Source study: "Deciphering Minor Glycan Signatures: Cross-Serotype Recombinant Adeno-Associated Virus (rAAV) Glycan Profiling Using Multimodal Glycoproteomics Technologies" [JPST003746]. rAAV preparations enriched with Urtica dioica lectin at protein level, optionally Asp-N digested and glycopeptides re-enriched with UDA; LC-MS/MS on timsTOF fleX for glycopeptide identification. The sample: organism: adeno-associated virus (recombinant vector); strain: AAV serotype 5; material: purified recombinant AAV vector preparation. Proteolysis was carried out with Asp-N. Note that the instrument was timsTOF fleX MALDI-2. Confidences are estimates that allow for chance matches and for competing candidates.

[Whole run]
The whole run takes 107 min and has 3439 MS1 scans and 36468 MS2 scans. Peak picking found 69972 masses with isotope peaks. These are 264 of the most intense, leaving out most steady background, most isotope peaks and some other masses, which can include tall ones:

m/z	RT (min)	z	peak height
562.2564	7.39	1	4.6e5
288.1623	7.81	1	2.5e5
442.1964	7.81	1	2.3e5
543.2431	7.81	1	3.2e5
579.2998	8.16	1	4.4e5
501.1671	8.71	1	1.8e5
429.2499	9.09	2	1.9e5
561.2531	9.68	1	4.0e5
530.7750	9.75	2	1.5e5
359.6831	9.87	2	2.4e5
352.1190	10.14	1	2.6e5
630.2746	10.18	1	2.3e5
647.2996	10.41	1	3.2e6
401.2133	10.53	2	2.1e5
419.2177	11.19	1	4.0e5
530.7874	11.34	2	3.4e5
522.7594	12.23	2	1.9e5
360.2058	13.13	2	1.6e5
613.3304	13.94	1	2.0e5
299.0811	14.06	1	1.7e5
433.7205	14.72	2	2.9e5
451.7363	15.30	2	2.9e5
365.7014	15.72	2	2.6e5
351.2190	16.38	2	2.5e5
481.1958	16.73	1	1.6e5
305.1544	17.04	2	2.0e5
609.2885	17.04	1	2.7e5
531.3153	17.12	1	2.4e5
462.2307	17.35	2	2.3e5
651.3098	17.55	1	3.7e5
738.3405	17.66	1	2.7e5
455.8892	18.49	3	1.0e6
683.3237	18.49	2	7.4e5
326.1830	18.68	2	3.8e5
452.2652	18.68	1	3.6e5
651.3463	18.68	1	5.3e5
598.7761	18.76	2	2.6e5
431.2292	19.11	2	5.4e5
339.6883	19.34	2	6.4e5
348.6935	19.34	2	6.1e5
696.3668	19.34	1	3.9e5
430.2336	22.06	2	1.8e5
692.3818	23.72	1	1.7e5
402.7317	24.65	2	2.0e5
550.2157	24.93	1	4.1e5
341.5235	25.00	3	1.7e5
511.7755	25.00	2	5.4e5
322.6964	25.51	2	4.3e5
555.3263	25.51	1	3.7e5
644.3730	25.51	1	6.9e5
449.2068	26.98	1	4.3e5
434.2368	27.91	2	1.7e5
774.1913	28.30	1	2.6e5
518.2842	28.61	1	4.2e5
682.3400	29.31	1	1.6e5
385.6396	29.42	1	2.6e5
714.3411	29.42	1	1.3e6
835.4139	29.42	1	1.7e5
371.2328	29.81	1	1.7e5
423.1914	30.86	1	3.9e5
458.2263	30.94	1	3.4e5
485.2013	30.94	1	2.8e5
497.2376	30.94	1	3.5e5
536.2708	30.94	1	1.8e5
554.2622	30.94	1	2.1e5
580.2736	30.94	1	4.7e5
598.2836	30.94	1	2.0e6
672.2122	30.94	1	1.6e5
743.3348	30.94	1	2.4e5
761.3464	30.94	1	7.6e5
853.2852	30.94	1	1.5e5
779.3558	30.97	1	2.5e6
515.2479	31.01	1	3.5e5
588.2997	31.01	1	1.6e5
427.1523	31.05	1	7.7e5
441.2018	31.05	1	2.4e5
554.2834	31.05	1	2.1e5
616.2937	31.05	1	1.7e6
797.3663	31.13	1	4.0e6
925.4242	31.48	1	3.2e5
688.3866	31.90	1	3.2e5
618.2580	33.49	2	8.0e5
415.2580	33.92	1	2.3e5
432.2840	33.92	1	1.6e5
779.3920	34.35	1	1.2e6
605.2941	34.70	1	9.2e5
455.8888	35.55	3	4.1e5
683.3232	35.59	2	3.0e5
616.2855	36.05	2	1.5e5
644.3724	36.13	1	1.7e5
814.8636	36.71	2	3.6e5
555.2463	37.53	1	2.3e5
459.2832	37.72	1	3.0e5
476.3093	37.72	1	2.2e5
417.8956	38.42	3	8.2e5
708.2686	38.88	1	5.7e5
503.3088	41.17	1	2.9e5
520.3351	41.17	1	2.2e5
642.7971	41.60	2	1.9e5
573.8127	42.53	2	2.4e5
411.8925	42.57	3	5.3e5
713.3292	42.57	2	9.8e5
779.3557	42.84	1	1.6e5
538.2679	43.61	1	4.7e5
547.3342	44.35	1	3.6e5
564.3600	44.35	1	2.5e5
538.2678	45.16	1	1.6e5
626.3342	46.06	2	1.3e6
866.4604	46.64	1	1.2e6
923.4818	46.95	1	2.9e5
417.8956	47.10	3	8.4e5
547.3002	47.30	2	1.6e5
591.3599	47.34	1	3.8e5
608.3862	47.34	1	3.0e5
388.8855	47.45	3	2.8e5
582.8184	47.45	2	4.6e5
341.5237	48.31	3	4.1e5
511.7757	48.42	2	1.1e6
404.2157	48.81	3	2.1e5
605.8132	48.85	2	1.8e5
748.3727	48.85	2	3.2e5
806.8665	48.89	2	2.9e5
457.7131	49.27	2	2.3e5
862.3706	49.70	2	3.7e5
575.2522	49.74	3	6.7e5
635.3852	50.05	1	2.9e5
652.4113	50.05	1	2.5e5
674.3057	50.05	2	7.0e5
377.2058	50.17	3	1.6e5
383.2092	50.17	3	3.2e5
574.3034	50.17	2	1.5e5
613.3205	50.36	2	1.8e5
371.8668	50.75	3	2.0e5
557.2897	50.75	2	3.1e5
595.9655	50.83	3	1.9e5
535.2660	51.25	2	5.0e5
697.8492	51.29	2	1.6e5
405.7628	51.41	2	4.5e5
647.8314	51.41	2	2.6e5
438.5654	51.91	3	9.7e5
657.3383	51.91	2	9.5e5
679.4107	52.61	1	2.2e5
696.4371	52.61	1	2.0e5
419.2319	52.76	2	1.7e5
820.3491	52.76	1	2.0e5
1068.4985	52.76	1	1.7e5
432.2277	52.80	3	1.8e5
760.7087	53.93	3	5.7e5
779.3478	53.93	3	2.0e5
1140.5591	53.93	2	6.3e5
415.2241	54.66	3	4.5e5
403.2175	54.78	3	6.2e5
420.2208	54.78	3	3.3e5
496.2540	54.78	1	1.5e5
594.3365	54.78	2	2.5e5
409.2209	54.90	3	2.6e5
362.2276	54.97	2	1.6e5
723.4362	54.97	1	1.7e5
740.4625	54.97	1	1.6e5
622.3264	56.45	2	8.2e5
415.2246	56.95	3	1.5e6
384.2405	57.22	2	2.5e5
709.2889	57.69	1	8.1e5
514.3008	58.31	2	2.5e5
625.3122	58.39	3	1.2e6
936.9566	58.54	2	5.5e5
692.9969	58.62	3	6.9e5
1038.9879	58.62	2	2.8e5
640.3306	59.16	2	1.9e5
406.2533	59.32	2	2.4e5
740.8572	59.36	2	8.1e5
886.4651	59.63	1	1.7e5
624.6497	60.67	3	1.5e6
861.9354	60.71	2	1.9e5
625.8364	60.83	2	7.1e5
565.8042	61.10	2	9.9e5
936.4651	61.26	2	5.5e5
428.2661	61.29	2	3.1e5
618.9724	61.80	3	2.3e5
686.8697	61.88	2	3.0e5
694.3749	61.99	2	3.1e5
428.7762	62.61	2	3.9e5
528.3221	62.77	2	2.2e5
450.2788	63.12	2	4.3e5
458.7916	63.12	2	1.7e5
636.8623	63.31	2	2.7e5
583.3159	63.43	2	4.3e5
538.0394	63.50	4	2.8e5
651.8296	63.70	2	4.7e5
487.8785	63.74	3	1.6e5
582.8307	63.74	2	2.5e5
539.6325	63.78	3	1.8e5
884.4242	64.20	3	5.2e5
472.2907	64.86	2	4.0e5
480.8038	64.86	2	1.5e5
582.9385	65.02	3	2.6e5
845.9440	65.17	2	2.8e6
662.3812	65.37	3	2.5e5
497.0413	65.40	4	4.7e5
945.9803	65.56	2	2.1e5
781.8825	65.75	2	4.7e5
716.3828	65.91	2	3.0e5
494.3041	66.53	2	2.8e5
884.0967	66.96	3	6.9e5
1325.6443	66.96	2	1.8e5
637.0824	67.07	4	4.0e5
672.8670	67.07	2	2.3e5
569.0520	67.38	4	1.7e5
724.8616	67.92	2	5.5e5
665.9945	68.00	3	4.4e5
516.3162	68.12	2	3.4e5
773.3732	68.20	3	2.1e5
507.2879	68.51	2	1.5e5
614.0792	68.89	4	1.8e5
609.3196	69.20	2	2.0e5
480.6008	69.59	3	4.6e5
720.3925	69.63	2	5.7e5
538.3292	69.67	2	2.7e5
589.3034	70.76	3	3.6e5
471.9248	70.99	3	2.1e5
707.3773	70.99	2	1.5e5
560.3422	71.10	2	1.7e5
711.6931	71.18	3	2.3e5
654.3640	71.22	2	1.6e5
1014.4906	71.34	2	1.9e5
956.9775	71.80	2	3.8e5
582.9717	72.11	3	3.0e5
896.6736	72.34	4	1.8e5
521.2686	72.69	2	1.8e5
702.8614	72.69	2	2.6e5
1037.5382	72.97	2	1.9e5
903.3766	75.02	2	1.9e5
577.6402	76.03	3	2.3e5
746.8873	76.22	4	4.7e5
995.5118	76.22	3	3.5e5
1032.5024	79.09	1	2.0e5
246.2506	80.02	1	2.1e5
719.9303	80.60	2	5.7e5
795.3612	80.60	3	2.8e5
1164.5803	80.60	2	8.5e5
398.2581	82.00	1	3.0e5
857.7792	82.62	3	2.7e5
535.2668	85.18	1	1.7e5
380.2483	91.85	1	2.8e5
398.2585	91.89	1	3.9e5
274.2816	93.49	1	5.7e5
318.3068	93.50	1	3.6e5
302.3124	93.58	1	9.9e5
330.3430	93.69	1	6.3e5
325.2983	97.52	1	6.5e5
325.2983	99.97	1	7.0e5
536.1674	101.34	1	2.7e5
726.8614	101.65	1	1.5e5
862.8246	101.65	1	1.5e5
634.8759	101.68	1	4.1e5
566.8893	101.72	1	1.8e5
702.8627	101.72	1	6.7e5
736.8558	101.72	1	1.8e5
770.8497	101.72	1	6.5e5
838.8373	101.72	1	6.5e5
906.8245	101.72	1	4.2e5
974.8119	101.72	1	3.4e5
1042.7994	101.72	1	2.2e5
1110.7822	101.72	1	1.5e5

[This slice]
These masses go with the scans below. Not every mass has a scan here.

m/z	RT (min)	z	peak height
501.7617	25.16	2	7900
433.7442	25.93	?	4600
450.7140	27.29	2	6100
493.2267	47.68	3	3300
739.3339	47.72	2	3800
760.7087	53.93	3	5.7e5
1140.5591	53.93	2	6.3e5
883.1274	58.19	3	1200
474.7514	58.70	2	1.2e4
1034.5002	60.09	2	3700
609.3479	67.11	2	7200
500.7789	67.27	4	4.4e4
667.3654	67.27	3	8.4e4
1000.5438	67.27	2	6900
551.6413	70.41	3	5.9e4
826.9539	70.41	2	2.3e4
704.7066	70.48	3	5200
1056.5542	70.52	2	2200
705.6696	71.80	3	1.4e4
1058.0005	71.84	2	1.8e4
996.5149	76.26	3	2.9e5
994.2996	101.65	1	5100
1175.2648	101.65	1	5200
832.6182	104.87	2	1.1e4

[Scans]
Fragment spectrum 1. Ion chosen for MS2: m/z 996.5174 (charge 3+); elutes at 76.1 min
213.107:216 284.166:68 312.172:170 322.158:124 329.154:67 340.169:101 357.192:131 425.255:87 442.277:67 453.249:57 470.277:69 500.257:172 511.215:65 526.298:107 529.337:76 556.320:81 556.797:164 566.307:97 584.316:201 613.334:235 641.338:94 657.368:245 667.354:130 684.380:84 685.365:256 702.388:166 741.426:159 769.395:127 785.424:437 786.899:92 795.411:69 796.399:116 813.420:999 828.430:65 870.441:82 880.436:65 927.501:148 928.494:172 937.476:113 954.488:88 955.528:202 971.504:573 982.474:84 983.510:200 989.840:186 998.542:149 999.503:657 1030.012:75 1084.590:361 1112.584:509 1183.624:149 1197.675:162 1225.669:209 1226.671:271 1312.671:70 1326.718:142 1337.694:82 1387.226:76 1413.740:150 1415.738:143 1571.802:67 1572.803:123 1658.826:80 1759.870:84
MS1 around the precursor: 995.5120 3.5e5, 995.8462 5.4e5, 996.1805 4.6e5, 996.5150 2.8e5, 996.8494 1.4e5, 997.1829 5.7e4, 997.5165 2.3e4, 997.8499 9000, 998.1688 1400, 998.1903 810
Ion assignments: none
ID: not identified

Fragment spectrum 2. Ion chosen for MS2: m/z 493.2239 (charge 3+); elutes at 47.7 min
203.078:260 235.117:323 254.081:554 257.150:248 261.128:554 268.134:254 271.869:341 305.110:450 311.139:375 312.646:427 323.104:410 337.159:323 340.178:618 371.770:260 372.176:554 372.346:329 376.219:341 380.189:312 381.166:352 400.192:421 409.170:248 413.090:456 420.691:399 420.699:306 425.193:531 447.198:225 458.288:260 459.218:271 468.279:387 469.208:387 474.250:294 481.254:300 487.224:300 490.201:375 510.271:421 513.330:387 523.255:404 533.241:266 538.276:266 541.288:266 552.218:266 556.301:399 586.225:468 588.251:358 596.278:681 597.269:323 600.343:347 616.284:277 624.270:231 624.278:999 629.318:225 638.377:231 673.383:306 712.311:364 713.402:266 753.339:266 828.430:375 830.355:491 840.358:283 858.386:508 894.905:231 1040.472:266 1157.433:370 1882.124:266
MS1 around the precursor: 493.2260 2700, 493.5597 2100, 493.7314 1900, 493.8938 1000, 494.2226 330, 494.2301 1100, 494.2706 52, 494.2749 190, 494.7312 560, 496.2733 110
Ion assignments:
487.224,b5
624.270,b6 +H
312.646,b6(2+)
858.386,b8 +FS
469.208,b5-H2O
753.339,b7-H2O
840.358,b8-H2O
420.691,b8-H2O(2+)
1040.472,b10-H2O
459.218,a5
596.278,a6
ID: DDGKAHFSISNSAE
Confidence: low, 60%

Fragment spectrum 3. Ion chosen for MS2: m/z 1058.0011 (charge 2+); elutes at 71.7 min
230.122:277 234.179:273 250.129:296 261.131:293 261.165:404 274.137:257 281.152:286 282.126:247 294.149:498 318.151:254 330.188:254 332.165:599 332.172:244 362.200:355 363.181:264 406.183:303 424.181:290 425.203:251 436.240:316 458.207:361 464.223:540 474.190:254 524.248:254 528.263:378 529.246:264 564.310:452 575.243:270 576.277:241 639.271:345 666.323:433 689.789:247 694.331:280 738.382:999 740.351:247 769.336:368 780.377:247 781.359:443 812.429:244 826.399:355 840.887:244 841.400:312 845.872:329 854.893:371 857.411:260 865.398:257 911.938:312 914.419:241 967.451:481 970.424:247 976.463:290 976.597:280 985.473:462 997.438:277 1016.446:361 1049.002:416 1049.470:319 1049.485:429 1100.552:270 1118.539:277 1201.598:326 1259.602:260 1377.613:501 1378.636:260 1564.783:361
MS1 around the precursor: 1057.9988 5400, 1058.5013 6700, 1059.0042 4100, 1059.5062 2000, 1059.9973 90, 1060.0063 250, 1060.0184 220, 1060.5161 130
Ion assignments:
294.149,y2 +FQ
738.382,y6
1100.552,y9 +PQH
1201.598,y10 +T
976.463,y16(2+)
424.181,b3 +YPY
639.271,b5 +QS
914.419,b7 +FQ
1377.613,b11
781.359,b13(2+) +PS
854.893,b14(2+) +F
985.473,y8-H2O
967.451,y16-H2O(2+)
406.183,b3-H2O
997.438,b8-H2O
845.872,b14-H2O(2+)
1049.002,precursor-H2O(2+)
1049.485,precursor-NH3(2+)
464.223,int. TPQH
694.331,int. PQHPSF
ID: YPYQSFQTPQHPSFLFQ
Confidence: high, 99%

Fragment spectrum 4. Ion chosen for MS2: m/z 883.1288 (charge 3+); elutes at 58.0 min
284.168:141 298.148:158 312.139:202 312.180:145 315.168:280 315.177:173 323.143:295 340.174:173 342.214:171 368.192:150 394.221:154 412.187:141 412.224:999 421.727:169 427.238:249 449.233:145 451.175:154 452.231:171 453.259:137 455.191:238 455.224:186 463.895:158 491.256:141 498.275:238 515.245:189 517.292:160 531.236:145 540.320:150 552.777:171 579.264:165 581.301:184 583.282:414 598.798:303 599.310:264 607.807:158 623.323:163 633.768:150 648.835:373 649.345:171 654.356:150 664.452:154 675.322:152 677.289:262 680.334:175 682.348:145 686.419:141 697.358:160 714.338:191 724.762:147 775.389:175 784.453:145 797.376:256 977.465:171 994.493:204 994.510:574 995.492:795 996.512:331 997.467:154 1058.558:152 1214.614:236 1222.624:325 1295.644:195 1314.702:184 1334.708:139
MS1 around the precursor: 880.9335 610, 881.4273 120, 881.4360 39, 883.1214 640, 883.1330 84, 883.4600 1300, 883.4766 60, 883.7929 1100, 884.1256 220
Ion assignments:
315.168,y3 +PQA
412.224,y4 +P
540.320,y5 +K
654.356,y6 +N
449.233,y8(2+) +EN
994.493,y9 +P
1334.708,y12 +IVQ
515.245,b5
714.338,b7 +QA
1214.614,b12
977.465,y9-NH3
552.777,y10-H2O(2+)
994.510,y19-NH3(2+)
1058.558,y20-NH3(2+)
797.376,b8-H2O
997.467,b10-NH3
1295.644,b13-H2O
455.191,int. PENN
583.282,int. PENNK
680.334,int. PENNKP
ID: DTIGQQATAQVTVIVQPENNKPPQA
Confidence: fairly high, 90%

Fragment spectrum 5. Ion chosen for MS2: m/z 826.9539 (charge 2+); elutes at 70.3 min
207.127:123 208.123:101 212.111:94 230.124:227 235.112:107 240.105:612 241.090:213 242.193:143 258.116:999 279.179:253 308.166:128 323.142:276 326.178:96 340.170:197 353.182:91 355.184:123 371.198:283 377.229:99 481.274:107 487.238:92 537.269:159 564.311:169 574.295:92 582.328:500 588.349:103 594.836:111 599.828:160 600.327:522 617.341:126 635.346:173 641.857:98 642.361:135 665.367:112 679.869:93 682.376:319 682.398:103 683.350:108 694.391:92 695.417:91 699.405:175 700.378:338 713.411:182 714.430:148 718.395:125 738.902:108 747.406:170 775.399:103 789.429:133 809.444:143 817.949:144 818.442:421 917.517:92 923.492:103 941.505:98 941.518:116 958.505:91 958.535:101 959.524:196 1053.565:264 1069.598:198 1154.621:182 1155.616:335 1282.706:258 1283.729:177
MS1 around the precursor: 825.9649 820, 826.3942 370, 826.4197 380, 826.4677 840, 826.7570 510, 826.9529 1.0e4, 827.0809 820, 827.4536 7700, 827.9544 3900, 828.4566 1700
Ion assignments:
1053.565,y9
1154.621,y10 +T
1282.706,y11 +K
641.857,y11(2+)
371.198,b3 +EQI
600.327,b5 +KT
713.411,b6 +L
941.505,b8 +NN
1069.598,b9 +K
694.391,y6-H2O
353.182,b3-H2O
481.274,b4-H2O
582.328,b5-H2O
695.417,b6-H2O
809.444,b7-H2O
923.492,b8-H2O
599.828,b10-H2O(2+)
635.346,b11-H2O(2+)
817.949,precursor-H2O(2+)
818.442,precursor-NH3(2+)
642.361,y11(2+) isotope
ID: EQIKTLNNKFASFI
Confidence: fairly high, 90%

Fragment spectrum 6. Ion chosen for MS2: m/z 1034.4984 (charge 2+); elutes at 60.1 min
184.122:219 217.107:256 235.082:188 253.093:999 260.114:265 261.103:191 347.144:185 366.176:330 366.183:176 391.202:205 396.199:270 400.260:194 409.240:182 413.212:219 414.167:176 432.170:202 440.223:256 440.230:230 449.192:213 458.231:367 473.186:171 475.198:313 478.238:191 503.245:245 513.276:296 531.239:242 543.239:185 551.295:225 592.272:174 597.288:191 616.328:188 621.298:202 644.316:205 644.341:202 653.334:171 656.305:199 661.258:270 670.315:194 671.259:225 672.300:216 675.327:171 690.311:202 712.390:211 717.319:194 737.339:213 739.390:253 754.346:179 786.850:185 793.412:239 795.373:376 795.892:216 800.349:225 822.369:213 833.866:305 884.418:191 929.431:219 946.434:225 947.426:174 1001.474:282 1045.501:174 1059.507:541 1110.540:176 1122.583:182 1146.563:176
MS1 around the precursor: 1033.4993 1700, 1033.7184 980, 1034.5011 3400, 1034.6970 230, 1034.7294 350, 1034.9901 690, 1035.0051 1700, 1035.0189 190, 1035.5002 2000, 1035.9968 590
Ion assignments:
366.176,y3 +LSM(+15.99)
793.412,y7
1122.583,y10 +ISE
458.231,b4
717.319,b6 +MQ
946.434,b8 +TQ
1059.507,b9 +I
1146.563,b10 +S
675.327,y6-NH3
440.223,b4-H2O
800.349,b7-H2O
ID: ELSQMQTQISETNVILSM(+15.99)
Confidence: low, 55%

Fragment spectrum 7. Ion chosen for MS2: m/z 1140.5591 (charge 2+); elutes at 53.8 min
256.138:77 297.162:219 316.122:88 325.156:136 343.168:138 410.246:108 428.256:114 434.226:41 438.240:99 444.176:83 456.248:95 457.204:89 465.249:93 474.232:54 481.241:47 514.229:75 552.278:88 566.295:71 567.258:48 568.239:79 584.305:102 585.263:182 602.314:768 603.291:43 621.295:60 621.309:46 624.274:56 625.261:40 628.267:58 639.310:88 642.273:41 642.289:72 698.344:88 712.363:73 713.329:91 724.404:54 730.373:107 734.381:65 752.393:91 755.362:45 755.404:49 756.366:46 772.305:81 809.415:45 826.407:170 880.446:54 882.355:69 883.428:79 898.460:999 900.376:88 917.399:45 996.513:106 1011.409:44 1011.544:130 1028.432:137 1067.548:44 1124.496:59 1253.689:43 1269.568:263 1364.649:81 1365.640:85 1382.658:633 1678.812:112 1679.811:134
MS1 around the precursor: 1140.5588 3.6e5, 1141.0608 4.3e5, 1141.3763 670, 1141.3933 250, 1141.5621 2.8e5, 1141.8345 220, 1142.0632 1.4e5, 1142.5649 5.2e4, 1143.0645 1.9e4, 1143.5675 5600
Ion assignments:
434.226,y5
602.314,y7 +PA
730.373,y8 +Q
898.460,y10 +PA
1011.544,y11 +I
444.176,b5
628.267,b7 +PS
772.305,b9 +GS
900.376,b10 +Q
1028.432,b11 +Q
1269.568,b13 +LQ
1382.658,b14 +I
1678.812,b17 +PAQ
584.305,y7-H2O
712.363,y8-H2O
880.446,y10-H2O
882.355,b10-H2O
1011.409,b11-NH3
1124.496,b12-NH3
1364.649,b14-H2O
1365.640,b14-NH3
456.248,int. PASSL
457.204,int. PSGSQ
465.249,int. PAQPA
552.278,int. PAQPAS
585.263,int. PSGSQQ
1679.811,b17 isotope
ID: DAEAGPSGSQQLQIPAQPASSLGA
Confidence: fairly high, 90%

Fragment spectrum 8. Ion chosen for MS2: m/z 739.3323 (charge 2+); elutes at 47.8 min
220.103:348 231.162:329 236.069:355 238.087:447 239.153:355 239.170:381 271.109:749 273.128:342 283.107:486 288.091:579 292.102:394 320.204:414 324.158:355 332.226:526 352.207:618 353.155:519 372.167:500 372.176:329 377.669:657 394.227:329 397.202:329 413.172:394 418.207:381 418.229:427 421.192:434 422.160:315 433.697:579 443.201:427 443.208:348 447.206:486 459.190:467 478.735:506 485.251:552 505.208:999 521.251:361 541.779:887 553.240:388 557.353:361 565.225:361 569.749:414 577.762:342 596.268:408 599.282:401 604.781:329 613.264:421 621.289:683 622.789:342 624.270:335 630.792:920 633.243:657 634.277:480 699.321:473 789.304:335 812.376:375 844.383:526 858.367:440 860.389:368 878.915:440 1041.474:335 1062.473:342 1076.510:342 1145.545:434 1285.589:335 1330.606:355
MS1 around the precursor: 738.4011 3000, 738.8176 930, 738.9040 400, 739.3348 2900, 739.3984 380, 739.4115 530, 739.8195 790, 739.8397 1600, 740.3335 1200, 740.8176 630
Ion assignments:
1062.473,y10
624.270,b6
858.367,b8 +FS
1330.606,b13
1041.474,b10-NH3
577.762,b11-H2O(2+)
621.289,b12-H2O(2+)
ID: DDGKAHFSISNSAE
Confidence: fairly high, 90%

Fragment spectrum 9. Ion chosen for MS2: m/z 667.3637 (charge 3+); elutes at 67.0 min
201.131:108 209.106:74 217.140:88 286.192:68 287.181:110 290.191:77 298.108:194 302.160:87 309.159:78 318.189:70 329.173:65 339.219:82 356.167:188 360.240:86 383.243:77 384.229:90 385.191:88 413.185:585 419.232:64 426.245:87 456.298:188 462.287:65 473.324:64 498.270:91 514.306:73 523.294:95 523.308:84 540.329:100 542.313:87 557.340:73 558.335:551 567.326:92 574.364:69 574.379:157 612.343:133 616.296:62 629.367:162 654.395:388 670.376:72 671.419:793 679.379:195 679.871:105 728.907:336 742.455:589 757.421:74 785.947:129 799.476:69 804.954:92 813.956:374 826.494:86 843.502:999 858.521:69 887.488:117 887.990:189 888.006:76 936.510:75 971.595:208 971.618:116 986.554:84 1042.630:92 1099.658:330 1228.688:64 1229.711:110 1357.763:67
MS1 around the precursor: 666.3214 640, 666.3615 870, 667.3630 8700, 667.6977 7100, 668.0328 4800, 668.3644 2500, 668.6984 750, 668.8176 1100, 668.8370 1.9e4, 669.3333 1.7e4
Ion assignments:
473.324,y4
574.364,y5 +T
671.419,y6 +P
742.455,y7 +A
843.502,y8 +T
971.595,y9 +K
1042.630,y10 +A
1099.658,y11 +G
1228.688,y12 +E
1357.763,y13 +E
679.379,y13(2+)
728.907,y14(2+) +V
813.956,y16(2+) +GL
887.488,y17(2+) +F
456.298,y4-NH3
557.340,y5-NH3
654.395,y6-NH3
670.376,y13-H2O(2+)
804.954,y16-H2O(2+)
356.167,b3-H2O
413.185,b4-H2O
887.990,y17(2+) isotope
ID: EPFGLVEEGAKTAPTGKRI
Confidence: high, 99%

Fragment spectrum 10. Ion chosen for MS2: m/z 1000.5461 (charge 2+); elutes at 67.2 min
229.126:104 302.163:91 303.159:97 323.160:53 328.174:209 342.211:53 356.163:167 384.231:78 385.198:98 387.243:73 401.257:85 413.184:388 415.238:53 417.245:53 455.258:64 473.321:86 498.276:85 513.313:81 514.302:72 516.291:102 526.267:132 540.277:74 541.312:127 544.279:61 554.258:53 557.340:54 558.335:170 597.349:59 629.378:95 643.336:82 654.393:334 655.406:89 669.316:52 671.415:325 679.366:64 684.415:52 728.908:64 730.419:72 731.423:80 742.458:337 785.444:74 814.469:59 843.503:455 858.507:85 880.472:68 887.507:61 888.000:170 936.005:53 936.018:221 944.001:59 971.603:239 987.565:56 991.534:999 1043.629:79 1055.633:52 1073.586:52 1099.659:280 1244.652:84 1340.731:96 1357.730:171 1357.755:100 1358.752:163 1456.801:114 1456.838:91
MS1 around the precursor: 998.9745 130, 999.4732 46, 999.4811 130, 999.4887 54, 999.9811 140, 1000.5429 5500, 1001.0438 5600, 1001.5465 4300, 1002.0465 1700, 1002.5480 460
The same neutral mass as scan 9, at another charge and at about the same time. Shared peaks include scan 9's y7, y8, y9, y11, y13, y13(2+), y14(2+) and y17(2+).
Ion assignments:
473.321,y4
671.415,y6 +PT
742.458,y7 +A
843.503,y8 +T
971.603,y9 +K
1099.659,y11 +GA
1357.755,y13 +EE
679.366,y13(2+)
1456.801,y14 +V
728.908,y14(2+)
785.444,y15(2+) +L
887.507,y17(2+) +FG
936.018,y18(2+) +P
544.279,b5
643.336,b6 +V
557.340,y5-NH3
654.393,y6-NH3
513.313,y10-NH3(2+)
1340.731,y13-NH3
356.163,b3-H2O
413.184,b4-H2O
526.267,b5-H2O
991.534,precursor-H2O(2+)
417.245,int. FGLV
514.302,int. PFGLV
1358.752,y13 isotope
ID: EPFGLVEEGAKTAPTGKRI
Confidence: high, 99%

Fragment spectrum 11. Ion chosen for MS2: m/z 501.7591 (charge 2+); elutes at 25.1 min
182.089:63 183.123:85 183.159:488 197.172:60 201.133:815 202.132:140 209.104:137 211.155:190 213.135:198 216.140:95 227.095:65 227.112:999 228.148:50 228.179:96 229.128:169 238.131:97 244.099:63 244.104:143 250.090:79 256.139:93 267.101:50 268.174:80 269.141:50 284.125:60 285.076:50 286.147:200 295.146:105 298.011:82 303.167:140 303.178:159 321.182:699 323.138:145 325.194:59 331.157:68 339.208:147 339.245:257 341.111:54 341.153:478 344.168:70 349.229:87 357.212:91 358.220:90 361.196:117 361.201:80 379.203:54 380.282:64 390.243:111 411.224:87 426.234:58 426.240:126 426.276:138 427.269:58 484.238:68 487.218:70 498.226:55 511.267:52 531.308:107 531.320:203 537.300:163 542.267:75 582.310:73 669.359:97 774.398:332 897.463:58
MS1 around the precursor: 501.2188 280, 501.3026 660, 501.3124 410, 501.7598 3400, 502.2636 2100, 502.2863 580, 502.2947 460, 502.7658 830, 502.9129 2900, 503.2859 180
Ion assignments:
321.182,y3 +KSS
531.308,y5 +PI
774.398,y8 +GGE
897.463,b9
303.167,y3-H2O
ID: DLGGEPIKSS
Confidence: fairly high, 90%

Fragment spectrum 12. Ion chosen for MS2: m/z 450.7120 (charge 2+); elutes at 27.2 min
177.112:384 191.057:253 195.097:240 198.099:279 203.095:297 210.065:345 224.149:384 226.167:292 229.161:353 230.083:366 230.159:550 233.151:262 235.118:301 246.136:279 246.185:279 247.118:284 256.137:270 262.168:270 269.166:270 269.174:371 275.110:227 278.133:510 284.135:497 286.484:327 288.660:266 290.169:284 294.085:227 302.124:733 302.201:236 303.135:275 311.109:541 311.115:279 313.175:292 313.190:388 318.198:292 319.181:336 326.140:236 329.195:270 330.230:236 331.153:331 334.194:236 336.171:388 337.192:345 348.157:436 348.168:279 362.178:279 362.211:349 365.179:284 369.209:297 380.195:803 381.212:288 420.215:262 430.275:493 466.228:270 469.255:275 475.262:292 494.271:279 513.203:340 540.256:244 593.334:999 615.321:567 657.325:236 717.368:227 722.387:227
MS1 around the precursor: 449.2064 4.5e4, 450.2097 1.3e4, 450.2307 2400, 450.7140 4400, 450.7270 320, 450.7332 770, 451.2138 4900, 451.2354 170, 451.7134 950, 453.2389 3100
Ion assignments:
246.185,y2 +KV
494.271,y4 +M(+15.99)T
657.325,y5 +Y
ID: DGAYM(+15.99)TKV
Confidence: fairly high, 90%

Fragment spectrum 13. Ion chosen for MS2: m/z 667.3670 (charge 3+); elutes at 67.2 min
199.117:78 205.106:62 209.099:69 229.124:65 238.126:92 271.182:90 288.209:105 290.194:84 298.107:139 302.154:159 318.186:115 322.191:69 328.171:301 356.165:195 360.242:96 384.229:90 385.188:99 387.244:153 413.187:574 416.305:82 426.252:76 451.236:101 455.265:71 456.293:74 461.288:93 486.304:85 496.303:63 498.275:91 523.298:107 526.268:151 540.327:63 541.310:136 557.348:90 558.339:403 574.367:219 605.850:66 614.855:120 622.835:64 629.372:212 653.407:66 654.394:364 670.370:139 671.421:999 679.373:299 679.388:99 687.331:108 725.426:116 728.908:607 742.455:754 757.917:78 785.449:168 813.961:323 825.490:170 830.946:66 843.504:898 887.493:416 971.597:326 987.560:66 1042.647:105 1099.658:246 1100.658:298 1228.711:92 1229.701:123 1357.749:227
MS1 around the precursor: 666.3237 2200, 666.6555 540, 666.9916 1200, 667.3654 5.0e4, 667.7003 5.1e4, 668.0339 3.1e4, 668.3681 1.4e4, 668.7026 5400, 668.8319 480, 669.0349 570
The same neutral mass as scan 10, at another charge and at about the same time. Shared peaks include that scan's y8, y9, y11, y13, y13(2+), y14(2+), y15(2+) and y17(2+).
Ion assignments:
416.305,y3 +KRI
574.367,y5 +TG
671.421,y6 +P
742.455,y7 +A
843.504,y8 +T
971.597,y9 +K
486.304,y9(2+)
1042.647,y10 +A
1099.658,y11 +G
1228.711,y12 +E
614.855,y12(2+)
1357.749,y13 +E
679.373,y13(2+)
728.908,y14(2+) +V
785.449,y15(2+) +L
813.961,y16(2+) +G
887.493,y17(2+) +F
271.182,y2-NH3
456.293,y4-NH3
557.348,y5-NH3
653.407,y6-H2O
654.394,y6-NH3
725.426,y7-NH3
825.490,y8-H2O
605.850,y12-H2O(2+)
670.370,y13-H2O(2+)
356.165,b3-H2O
413.187,b4-H2O
526.268,b5-H2O
540.327,int. PTGKR
1100.658,y11 isotope
ID: EPFGLVEEGAKTAPTGKRI
Confidence: high, 99%

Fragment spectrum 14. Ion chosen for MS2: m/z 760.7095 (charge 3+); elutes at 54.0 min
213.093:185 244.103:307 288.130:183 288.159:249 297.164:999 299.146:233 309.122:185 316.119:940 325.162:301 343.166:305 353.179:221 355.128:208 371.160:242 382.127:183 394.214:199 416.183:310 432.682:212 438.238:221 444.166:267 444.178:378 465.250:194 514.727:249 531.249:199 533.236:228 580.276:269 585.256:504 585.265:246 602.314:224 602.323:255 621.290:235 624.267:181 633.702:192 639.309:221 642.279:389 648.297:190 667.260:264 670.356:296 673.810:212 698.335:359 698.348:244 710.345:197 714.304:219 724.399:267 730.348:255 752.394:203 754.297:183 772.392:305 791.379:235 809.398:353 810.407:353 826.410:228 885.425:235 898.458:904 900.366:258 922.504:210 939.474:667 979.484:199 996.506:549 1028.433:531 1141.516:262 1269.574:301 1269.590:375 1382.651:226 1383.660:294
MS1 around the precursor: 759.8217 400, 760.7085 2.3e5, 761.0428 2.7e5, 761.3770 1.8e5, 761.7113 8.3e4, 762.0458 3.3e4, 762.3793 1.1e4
The same neutral mass as scan 7, in a different charge state and at about the same time. Shared peaks include scan 7's b5, b10, b11, b13, b14, y7 and y10.
Ion assignments:
602.314,y7
898.458,y10 +PAQ
316.119,b3 +DAE
444.178,b5 +AG
900.366,b10
1028.433,b11 +Q
1141.516,b12 +L
1269.574,b13 +Q
1382.651,b14 +I
667.260,b8-H2O
754.297,b9-H2O
465.250,int. PAQPA
585.265,int. PSGSQQ
1383.660,b14 isotope
ID: DAEAGPSGSQQLQIPAQPASSLGA
Confidence: fairly high, 90%

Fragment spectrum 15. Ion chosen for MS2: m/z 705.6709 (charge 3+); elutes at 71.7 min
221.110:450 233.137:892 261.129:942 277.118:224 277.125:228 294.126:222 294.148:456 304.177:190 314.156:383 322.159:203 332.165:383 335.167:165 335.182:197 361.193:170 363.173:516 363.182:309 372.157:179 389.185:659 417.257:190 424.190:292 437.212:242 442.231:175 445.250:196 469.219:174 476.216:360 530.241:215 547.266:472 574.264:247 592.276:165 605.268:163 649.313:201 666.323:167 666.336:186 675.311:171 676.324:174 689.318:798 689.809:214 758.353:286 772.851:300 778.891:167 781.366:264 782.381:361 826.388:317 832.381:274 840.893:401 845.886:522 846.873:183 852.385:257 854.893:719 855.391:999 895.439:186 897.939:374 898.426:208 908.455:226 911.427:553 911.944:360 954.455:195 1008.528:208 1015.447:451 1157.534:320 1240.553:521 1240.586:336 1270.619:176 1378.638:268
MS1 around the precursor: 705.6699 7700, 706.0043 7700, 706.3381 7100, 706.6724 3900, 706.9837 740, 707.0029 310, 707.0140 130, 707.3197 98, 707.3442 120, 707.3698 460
Same neutral mass as scan 3, in a different charge state and at about the same time. The peaks in common include that scan's b3, b13(2+), b14(2+) and y2.
Ion assignments:
294.148,y2 +FQ
782.381,y13(2+)
424.190,b3 +YPY
1015.447,b8
1240.553,b10 +PQ
689.318,b11(2+) +H
781.366,b13(2+) +PS
854.893,b14(2+) +F
911.427,b15(2+) +L
277.118,y2-NH3
772.851,b13-NH3(2+)
845.886,b14-H2O(2+)
389.185,int. PYQ
469.219,int. HPSF
476.216,int. PYQS
547.266,int. PQHPS
855.391,b14(2+) isotope
ID: YPYQSFQTPQHPSFLFQ
Confidence: high, 99%

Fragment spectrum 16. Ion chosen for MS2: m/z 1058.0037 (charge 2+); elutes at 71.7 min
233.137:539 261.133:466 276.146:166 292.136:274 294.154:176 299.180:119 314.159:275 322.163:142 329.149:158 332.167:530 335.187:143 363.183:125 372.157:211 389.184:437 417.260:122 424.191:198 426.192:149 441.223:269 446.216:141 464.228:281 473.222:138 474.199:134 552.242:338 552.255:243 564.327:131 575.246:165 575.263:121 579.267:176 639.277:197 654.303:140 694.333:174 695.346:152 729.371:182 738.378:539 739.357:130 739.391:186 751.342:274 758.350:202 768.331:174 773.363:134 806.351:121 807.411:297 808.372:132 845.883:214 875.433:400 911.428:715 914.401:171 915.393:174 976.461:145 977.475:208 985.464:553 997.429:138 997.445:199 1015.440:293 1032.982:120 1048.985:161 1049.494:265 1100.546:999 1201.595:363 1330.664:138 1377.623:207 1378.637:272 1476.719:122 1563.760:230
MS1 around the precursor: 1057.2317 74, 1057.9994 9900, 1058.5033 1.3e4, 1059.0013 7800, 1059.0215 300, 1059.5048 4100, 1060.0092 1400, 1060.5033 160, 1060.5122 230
Same neutral mass as scan 15, at another charge and at about the same time. Recurring here: that scan's b3, b8 and b15(2+).
Ion assignments:
738.378,y6
875.433,y7 +H
1100.546,y9 +PQ
1201.595,y10 +T
1476.719,y12 +FQ
1563.760,y13 +S
976.461,y16(2+) +PYQ
424.191,b3 +YPY
552.242,b4 +Q
639.277,b5 +S
914.401,b7 +FQ
1015.440,b8 +T
1377.623,b11 +PQH
911.428,b15(2+)
773.363,y13-H2O(2+)
768.331,b6-H2O
997.445,b8-H2O
845.883,b14-H2O(2+)
1048.985,precursor-H2O(2+)
1049.494,precursor-NH3(2+)
751.342,int. PYQSFQ
1378.637,b11 isotope
ID: YPYQSFQTPQHPSFLFQ
Confidence: high, 99%

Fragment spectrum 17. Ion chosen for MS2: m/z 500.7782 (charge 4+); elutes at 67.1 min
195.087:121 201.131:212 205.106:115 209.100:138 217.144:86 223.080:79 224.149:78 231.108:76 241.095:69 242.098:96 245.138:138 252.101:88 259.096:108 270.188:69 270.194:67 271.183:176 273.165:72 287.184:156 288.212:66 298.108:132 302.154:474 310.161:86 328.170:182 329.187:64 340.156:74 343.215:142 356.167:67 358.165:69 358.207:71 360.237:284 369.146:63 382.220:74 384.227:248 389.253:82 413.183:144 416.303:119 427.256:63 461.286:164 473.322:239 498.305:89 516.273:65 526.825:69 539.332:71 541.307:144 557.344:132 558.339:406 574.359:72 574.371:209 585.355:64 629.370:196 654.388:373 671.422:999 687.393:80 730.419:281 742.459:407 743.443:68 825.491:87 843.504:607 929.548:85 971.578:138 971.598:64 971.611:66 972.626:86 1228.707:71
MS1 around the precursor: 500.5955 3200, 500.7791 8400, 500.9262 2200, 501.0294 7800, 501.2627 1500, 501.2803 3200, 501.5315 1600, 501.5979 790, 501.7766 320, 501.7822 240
Same neutral mass as scan 13, at another charge and at about the same time. Shared peaks include that scan's y3, y5, y6, y7, y8, y9 and y12.
Ion assignments:
416.303,y3 +KRI
473.322,y4 +G
574.371,y5 +T
671.422,y6 +P
742.459,y7 +A
843.504,y8 +T
971.598,y9 +K
1228.707,y12 +EGA
270.194,y2-H2O
557.344,y5-NH3
654.388,y6-NH3
825.491,y8-H2O
356.167,b3-H2O
413.183,b4-H2O
358.165,int. VEE
358.207,int. GAKT
384.227,int. PTGK
ID: EPFGLVEEGAKTAPTGKRI
Confidence: fairly high, 90%

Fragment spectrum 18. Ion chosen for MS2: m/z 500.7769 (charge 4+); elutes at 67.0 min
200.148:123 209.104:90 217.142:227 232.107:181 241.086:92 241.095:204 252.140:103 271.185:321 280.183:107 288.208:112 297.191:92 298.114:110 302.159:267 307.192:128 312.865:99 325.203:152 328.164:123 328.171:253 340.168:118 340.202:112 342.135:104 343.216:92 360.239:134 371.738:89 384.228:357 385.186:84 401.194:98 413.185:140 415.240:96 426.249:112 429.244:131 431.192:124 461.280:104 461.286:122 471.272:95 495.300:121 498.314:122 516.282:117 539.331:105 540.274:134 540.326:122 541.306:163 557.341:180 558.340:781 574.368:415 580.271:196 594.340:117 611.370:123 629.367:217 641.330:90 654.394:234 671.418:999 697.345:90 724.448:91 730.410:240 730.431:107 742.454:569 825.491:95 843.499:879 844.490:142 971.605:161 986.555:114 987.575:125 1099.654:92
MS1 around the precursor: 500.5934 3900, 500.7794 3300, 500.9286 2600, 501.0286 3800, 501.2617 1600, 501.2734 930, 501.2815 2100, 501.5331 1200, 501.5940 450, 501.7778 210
The same neutral mass as scan 13, in a different charge state and at about the same time. The peaks in common include scan 13's y5, y6, y7, y8, y9 and y11.
Ion assignments:
288.208,y2 +RI
574.368,y5 +TGK
671.418,y6 +P
742.454,y7 +A
371.738,y7(2+)
843.499,y8 +T
971.605,y9 +K
1099.654,y11 +GA
431.192,b4
557.341,y5-NH3
654.394,y6-NH3
724.448,y7-H2O
825.491,y8-H2O
413.185,b4-H2O
540.326,int. PTGKR
ID: EPFGLVEEGAKTAPTGKRI
Confidence: fairly high, 90%

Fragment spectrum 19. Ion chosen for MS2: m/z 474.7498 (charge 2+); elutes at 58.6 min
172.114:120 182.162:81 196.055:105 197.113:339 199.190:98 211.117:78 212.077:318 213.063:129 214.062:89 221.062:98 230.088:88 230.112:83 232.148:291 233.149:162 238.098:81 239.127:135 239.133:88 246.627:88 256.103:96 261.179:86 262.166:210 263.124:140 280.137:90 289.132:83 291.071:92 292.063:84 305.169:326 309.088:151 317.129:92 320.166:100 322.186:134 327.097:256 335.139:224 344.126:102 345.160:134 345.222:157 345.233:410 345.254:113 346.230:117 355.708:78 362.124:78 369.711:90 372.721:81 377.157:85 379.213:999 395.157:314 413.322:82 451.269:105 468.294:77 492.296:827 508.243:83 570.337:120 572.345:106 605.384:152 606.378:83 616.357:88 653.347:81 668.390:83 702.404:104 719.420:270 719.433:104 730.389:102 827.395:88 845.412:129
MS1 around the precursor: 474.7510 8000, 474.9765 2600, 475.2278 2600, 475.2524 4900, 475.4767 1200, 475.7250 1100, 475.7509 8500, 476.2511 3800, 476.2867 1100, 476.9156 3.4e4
Ion assignments:
322.186,y2 +RF
379.213,y3 +G
492.296,y4 +L
605.384,y5 +L
719.420,y6 +N
344.126,b3 +DNN
305.169,y2-NH3
702.404,y6-NH3
327.097,b3-NH3
ID: DNNLLGRF
Confidence: high, 99%

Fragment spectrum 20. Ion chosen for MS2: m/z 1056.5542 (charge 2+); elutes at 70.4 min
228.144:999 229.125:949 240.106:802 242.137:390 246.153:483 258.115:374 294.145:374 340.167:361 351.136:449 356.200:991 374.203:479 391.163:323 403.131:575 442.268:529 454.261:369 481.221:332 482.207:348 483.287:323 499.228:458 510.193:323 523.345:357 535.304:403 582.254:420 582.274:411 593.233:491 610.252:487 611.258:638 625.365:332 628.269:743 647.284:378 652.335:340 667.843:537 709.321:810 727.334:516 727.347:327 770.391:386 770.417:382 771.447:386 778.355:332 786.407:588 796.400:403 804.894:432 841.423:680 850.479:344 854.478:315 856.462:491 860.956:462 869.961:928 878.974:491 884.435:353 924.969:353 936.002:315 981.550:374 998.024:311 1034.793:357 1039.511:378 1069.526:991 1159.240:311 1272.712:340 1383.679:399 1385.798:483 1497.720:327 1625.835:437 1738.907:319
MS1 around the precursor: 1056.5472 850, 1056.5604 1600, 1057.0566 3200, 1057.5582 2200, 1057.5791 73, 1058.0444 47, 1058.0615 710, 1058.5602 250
Ion assignments:
374.203,y3 +QQV
1272.712,y10
1385.798,y11 +L
628.269,b5
727.334,b6 +V
1069.526,b9 +LQT
1383.679,b11 +KW
1625.835,b13 +EL
1738.907,b14 +L
869.961,b14(2+)
998.024,b16(2+) +QQ
482.207,b4-H2O
610.252,b5-H2O
709.321,b6-H2O
804.894,b13-NH3(2+)
860.956,b14-H2O(2+)
924.969,b15-H2O(2+)
442.268,int. VLQT
499.228,int. QQNQ
ID: EQQNQVLQTKWELLQQV
Confidence: high, 99%

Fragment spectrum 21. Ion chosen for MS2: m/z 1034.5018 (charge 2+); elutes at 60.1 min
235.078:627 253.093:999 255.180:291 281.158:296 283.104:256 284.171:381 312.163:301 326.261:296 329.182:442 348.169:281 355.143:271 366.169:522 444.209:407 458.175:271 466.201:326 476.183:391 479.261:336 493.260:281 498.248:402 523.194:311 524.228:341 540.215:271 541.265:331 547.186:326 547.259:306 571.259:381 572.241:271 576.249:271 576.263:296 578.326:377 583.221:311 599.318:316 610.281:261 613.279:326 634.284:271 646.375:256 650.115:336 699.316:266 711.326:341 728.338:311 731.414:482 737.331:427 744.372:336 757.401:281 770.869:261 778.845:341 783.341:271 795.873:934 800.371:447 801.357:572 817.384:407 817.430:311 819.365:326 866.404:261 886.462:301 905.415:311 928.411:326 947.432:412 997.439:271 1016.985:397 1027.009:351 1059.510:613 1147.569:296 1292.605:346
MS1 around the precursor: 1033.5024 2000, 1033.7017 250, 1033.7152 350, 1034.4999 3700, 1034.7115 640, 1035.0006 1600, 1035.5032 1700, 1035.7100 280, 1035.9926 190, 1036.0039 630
Ion assignments:
366.169,y3 +LSM(+15.99)
479.261,y4 +I
578.326,y5 +V
1059.510,b9
235.078,y2-H2O
905.415,y8-NH3
571.259,b5-H2O
572.241,b5-NH3
699.316,b6-H2O
800.371,b7-H2O
801.357,b7-NH3
928.411,b8-H2O
329.182,int. LSQ
444.209,int. ETNV
ID: ELSQMQTQISETNVILSM(+15.99)
Confidence: low, 60%

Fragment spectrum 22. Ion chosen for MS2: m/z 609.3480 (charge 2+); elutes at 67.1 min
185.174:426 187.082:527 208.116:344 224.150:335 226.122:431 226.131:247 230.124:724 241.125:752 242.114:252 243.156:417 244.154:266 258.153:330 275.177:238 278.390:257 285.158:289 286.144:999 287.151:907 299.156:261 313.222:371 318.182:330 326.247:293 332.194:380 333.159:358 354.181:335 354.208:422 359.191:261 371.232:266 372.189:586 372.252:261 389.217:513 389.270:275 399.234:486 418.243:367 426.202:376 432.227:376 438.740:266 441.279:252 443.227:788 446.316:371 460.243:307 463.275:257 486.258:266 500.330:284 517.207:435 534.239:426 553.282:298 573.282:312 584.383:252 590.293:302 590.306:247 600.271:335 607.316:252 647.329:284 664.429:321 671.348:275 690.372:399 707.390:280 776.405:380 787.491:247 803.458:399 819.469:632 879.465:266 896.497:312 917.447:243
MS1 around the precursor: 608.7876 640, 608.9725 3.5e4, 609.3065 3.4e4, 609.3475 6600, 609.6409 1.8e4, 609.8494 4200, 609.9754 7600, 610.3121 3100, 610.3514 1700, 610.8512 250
Ion assignments:
275.177,y2 +KQ
389.217,y3 +N
460.243,y4 +A
607.316,y5 +F
819.469,y7 +LV
286.144,b3 +DAV
372.189,y3-NH3
443.227,y4-NH3
590.293,y5-NH3
ID: DAVLLVFANKQ
Confidence: high, 99%

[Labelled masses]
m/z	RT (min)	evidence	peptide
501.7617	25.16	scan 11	DLGGEPIKSS
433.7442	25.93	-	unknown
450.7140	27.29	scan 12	DGAYM(+15.99)TKV
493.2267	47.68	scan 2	DDGKAHFSISNSAE (uncertain)
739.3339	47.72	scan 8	DDGKAHFSISNSAE
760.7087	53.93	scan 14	DAEAGPSGSQQLQIPAQPASSLGA
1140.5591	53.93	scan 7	DAEAGPSGSQQLQIPAQPASSLGA
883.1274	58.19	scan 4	DTIGQQATAQVTVIVQPENNKPPQA
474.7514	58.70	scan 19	DNNLLGRF
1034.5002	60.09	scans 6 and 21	ELSQMQTQISETNVILSM(+15.99) (uncertain)
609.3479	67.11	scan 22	DAVLLVFANKQ
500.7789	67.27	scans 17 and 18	EPFGLVEEGAKTAPTGKRI
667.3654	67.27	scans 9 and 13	EPFGLVEEGAKTAPTGKRI
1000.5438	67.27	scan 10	EPFGLVEEGAKTAPTGKRI
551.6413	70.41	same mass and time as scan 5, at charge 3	EQIKTLNNKFASFI
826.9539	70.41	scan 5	EQIKTLNNKFASFI
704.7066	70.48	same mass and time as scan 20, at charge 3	EQQNQVLQTKWELLQQV
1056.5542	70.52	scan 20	EQQNQVLQTKWELLQQV
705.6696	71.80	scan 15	YPYQSFQTPQHPSFLFQ
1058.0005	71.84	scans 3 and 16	YPYQSFQTPQHPSFLFQ
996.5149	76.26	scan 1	unknown
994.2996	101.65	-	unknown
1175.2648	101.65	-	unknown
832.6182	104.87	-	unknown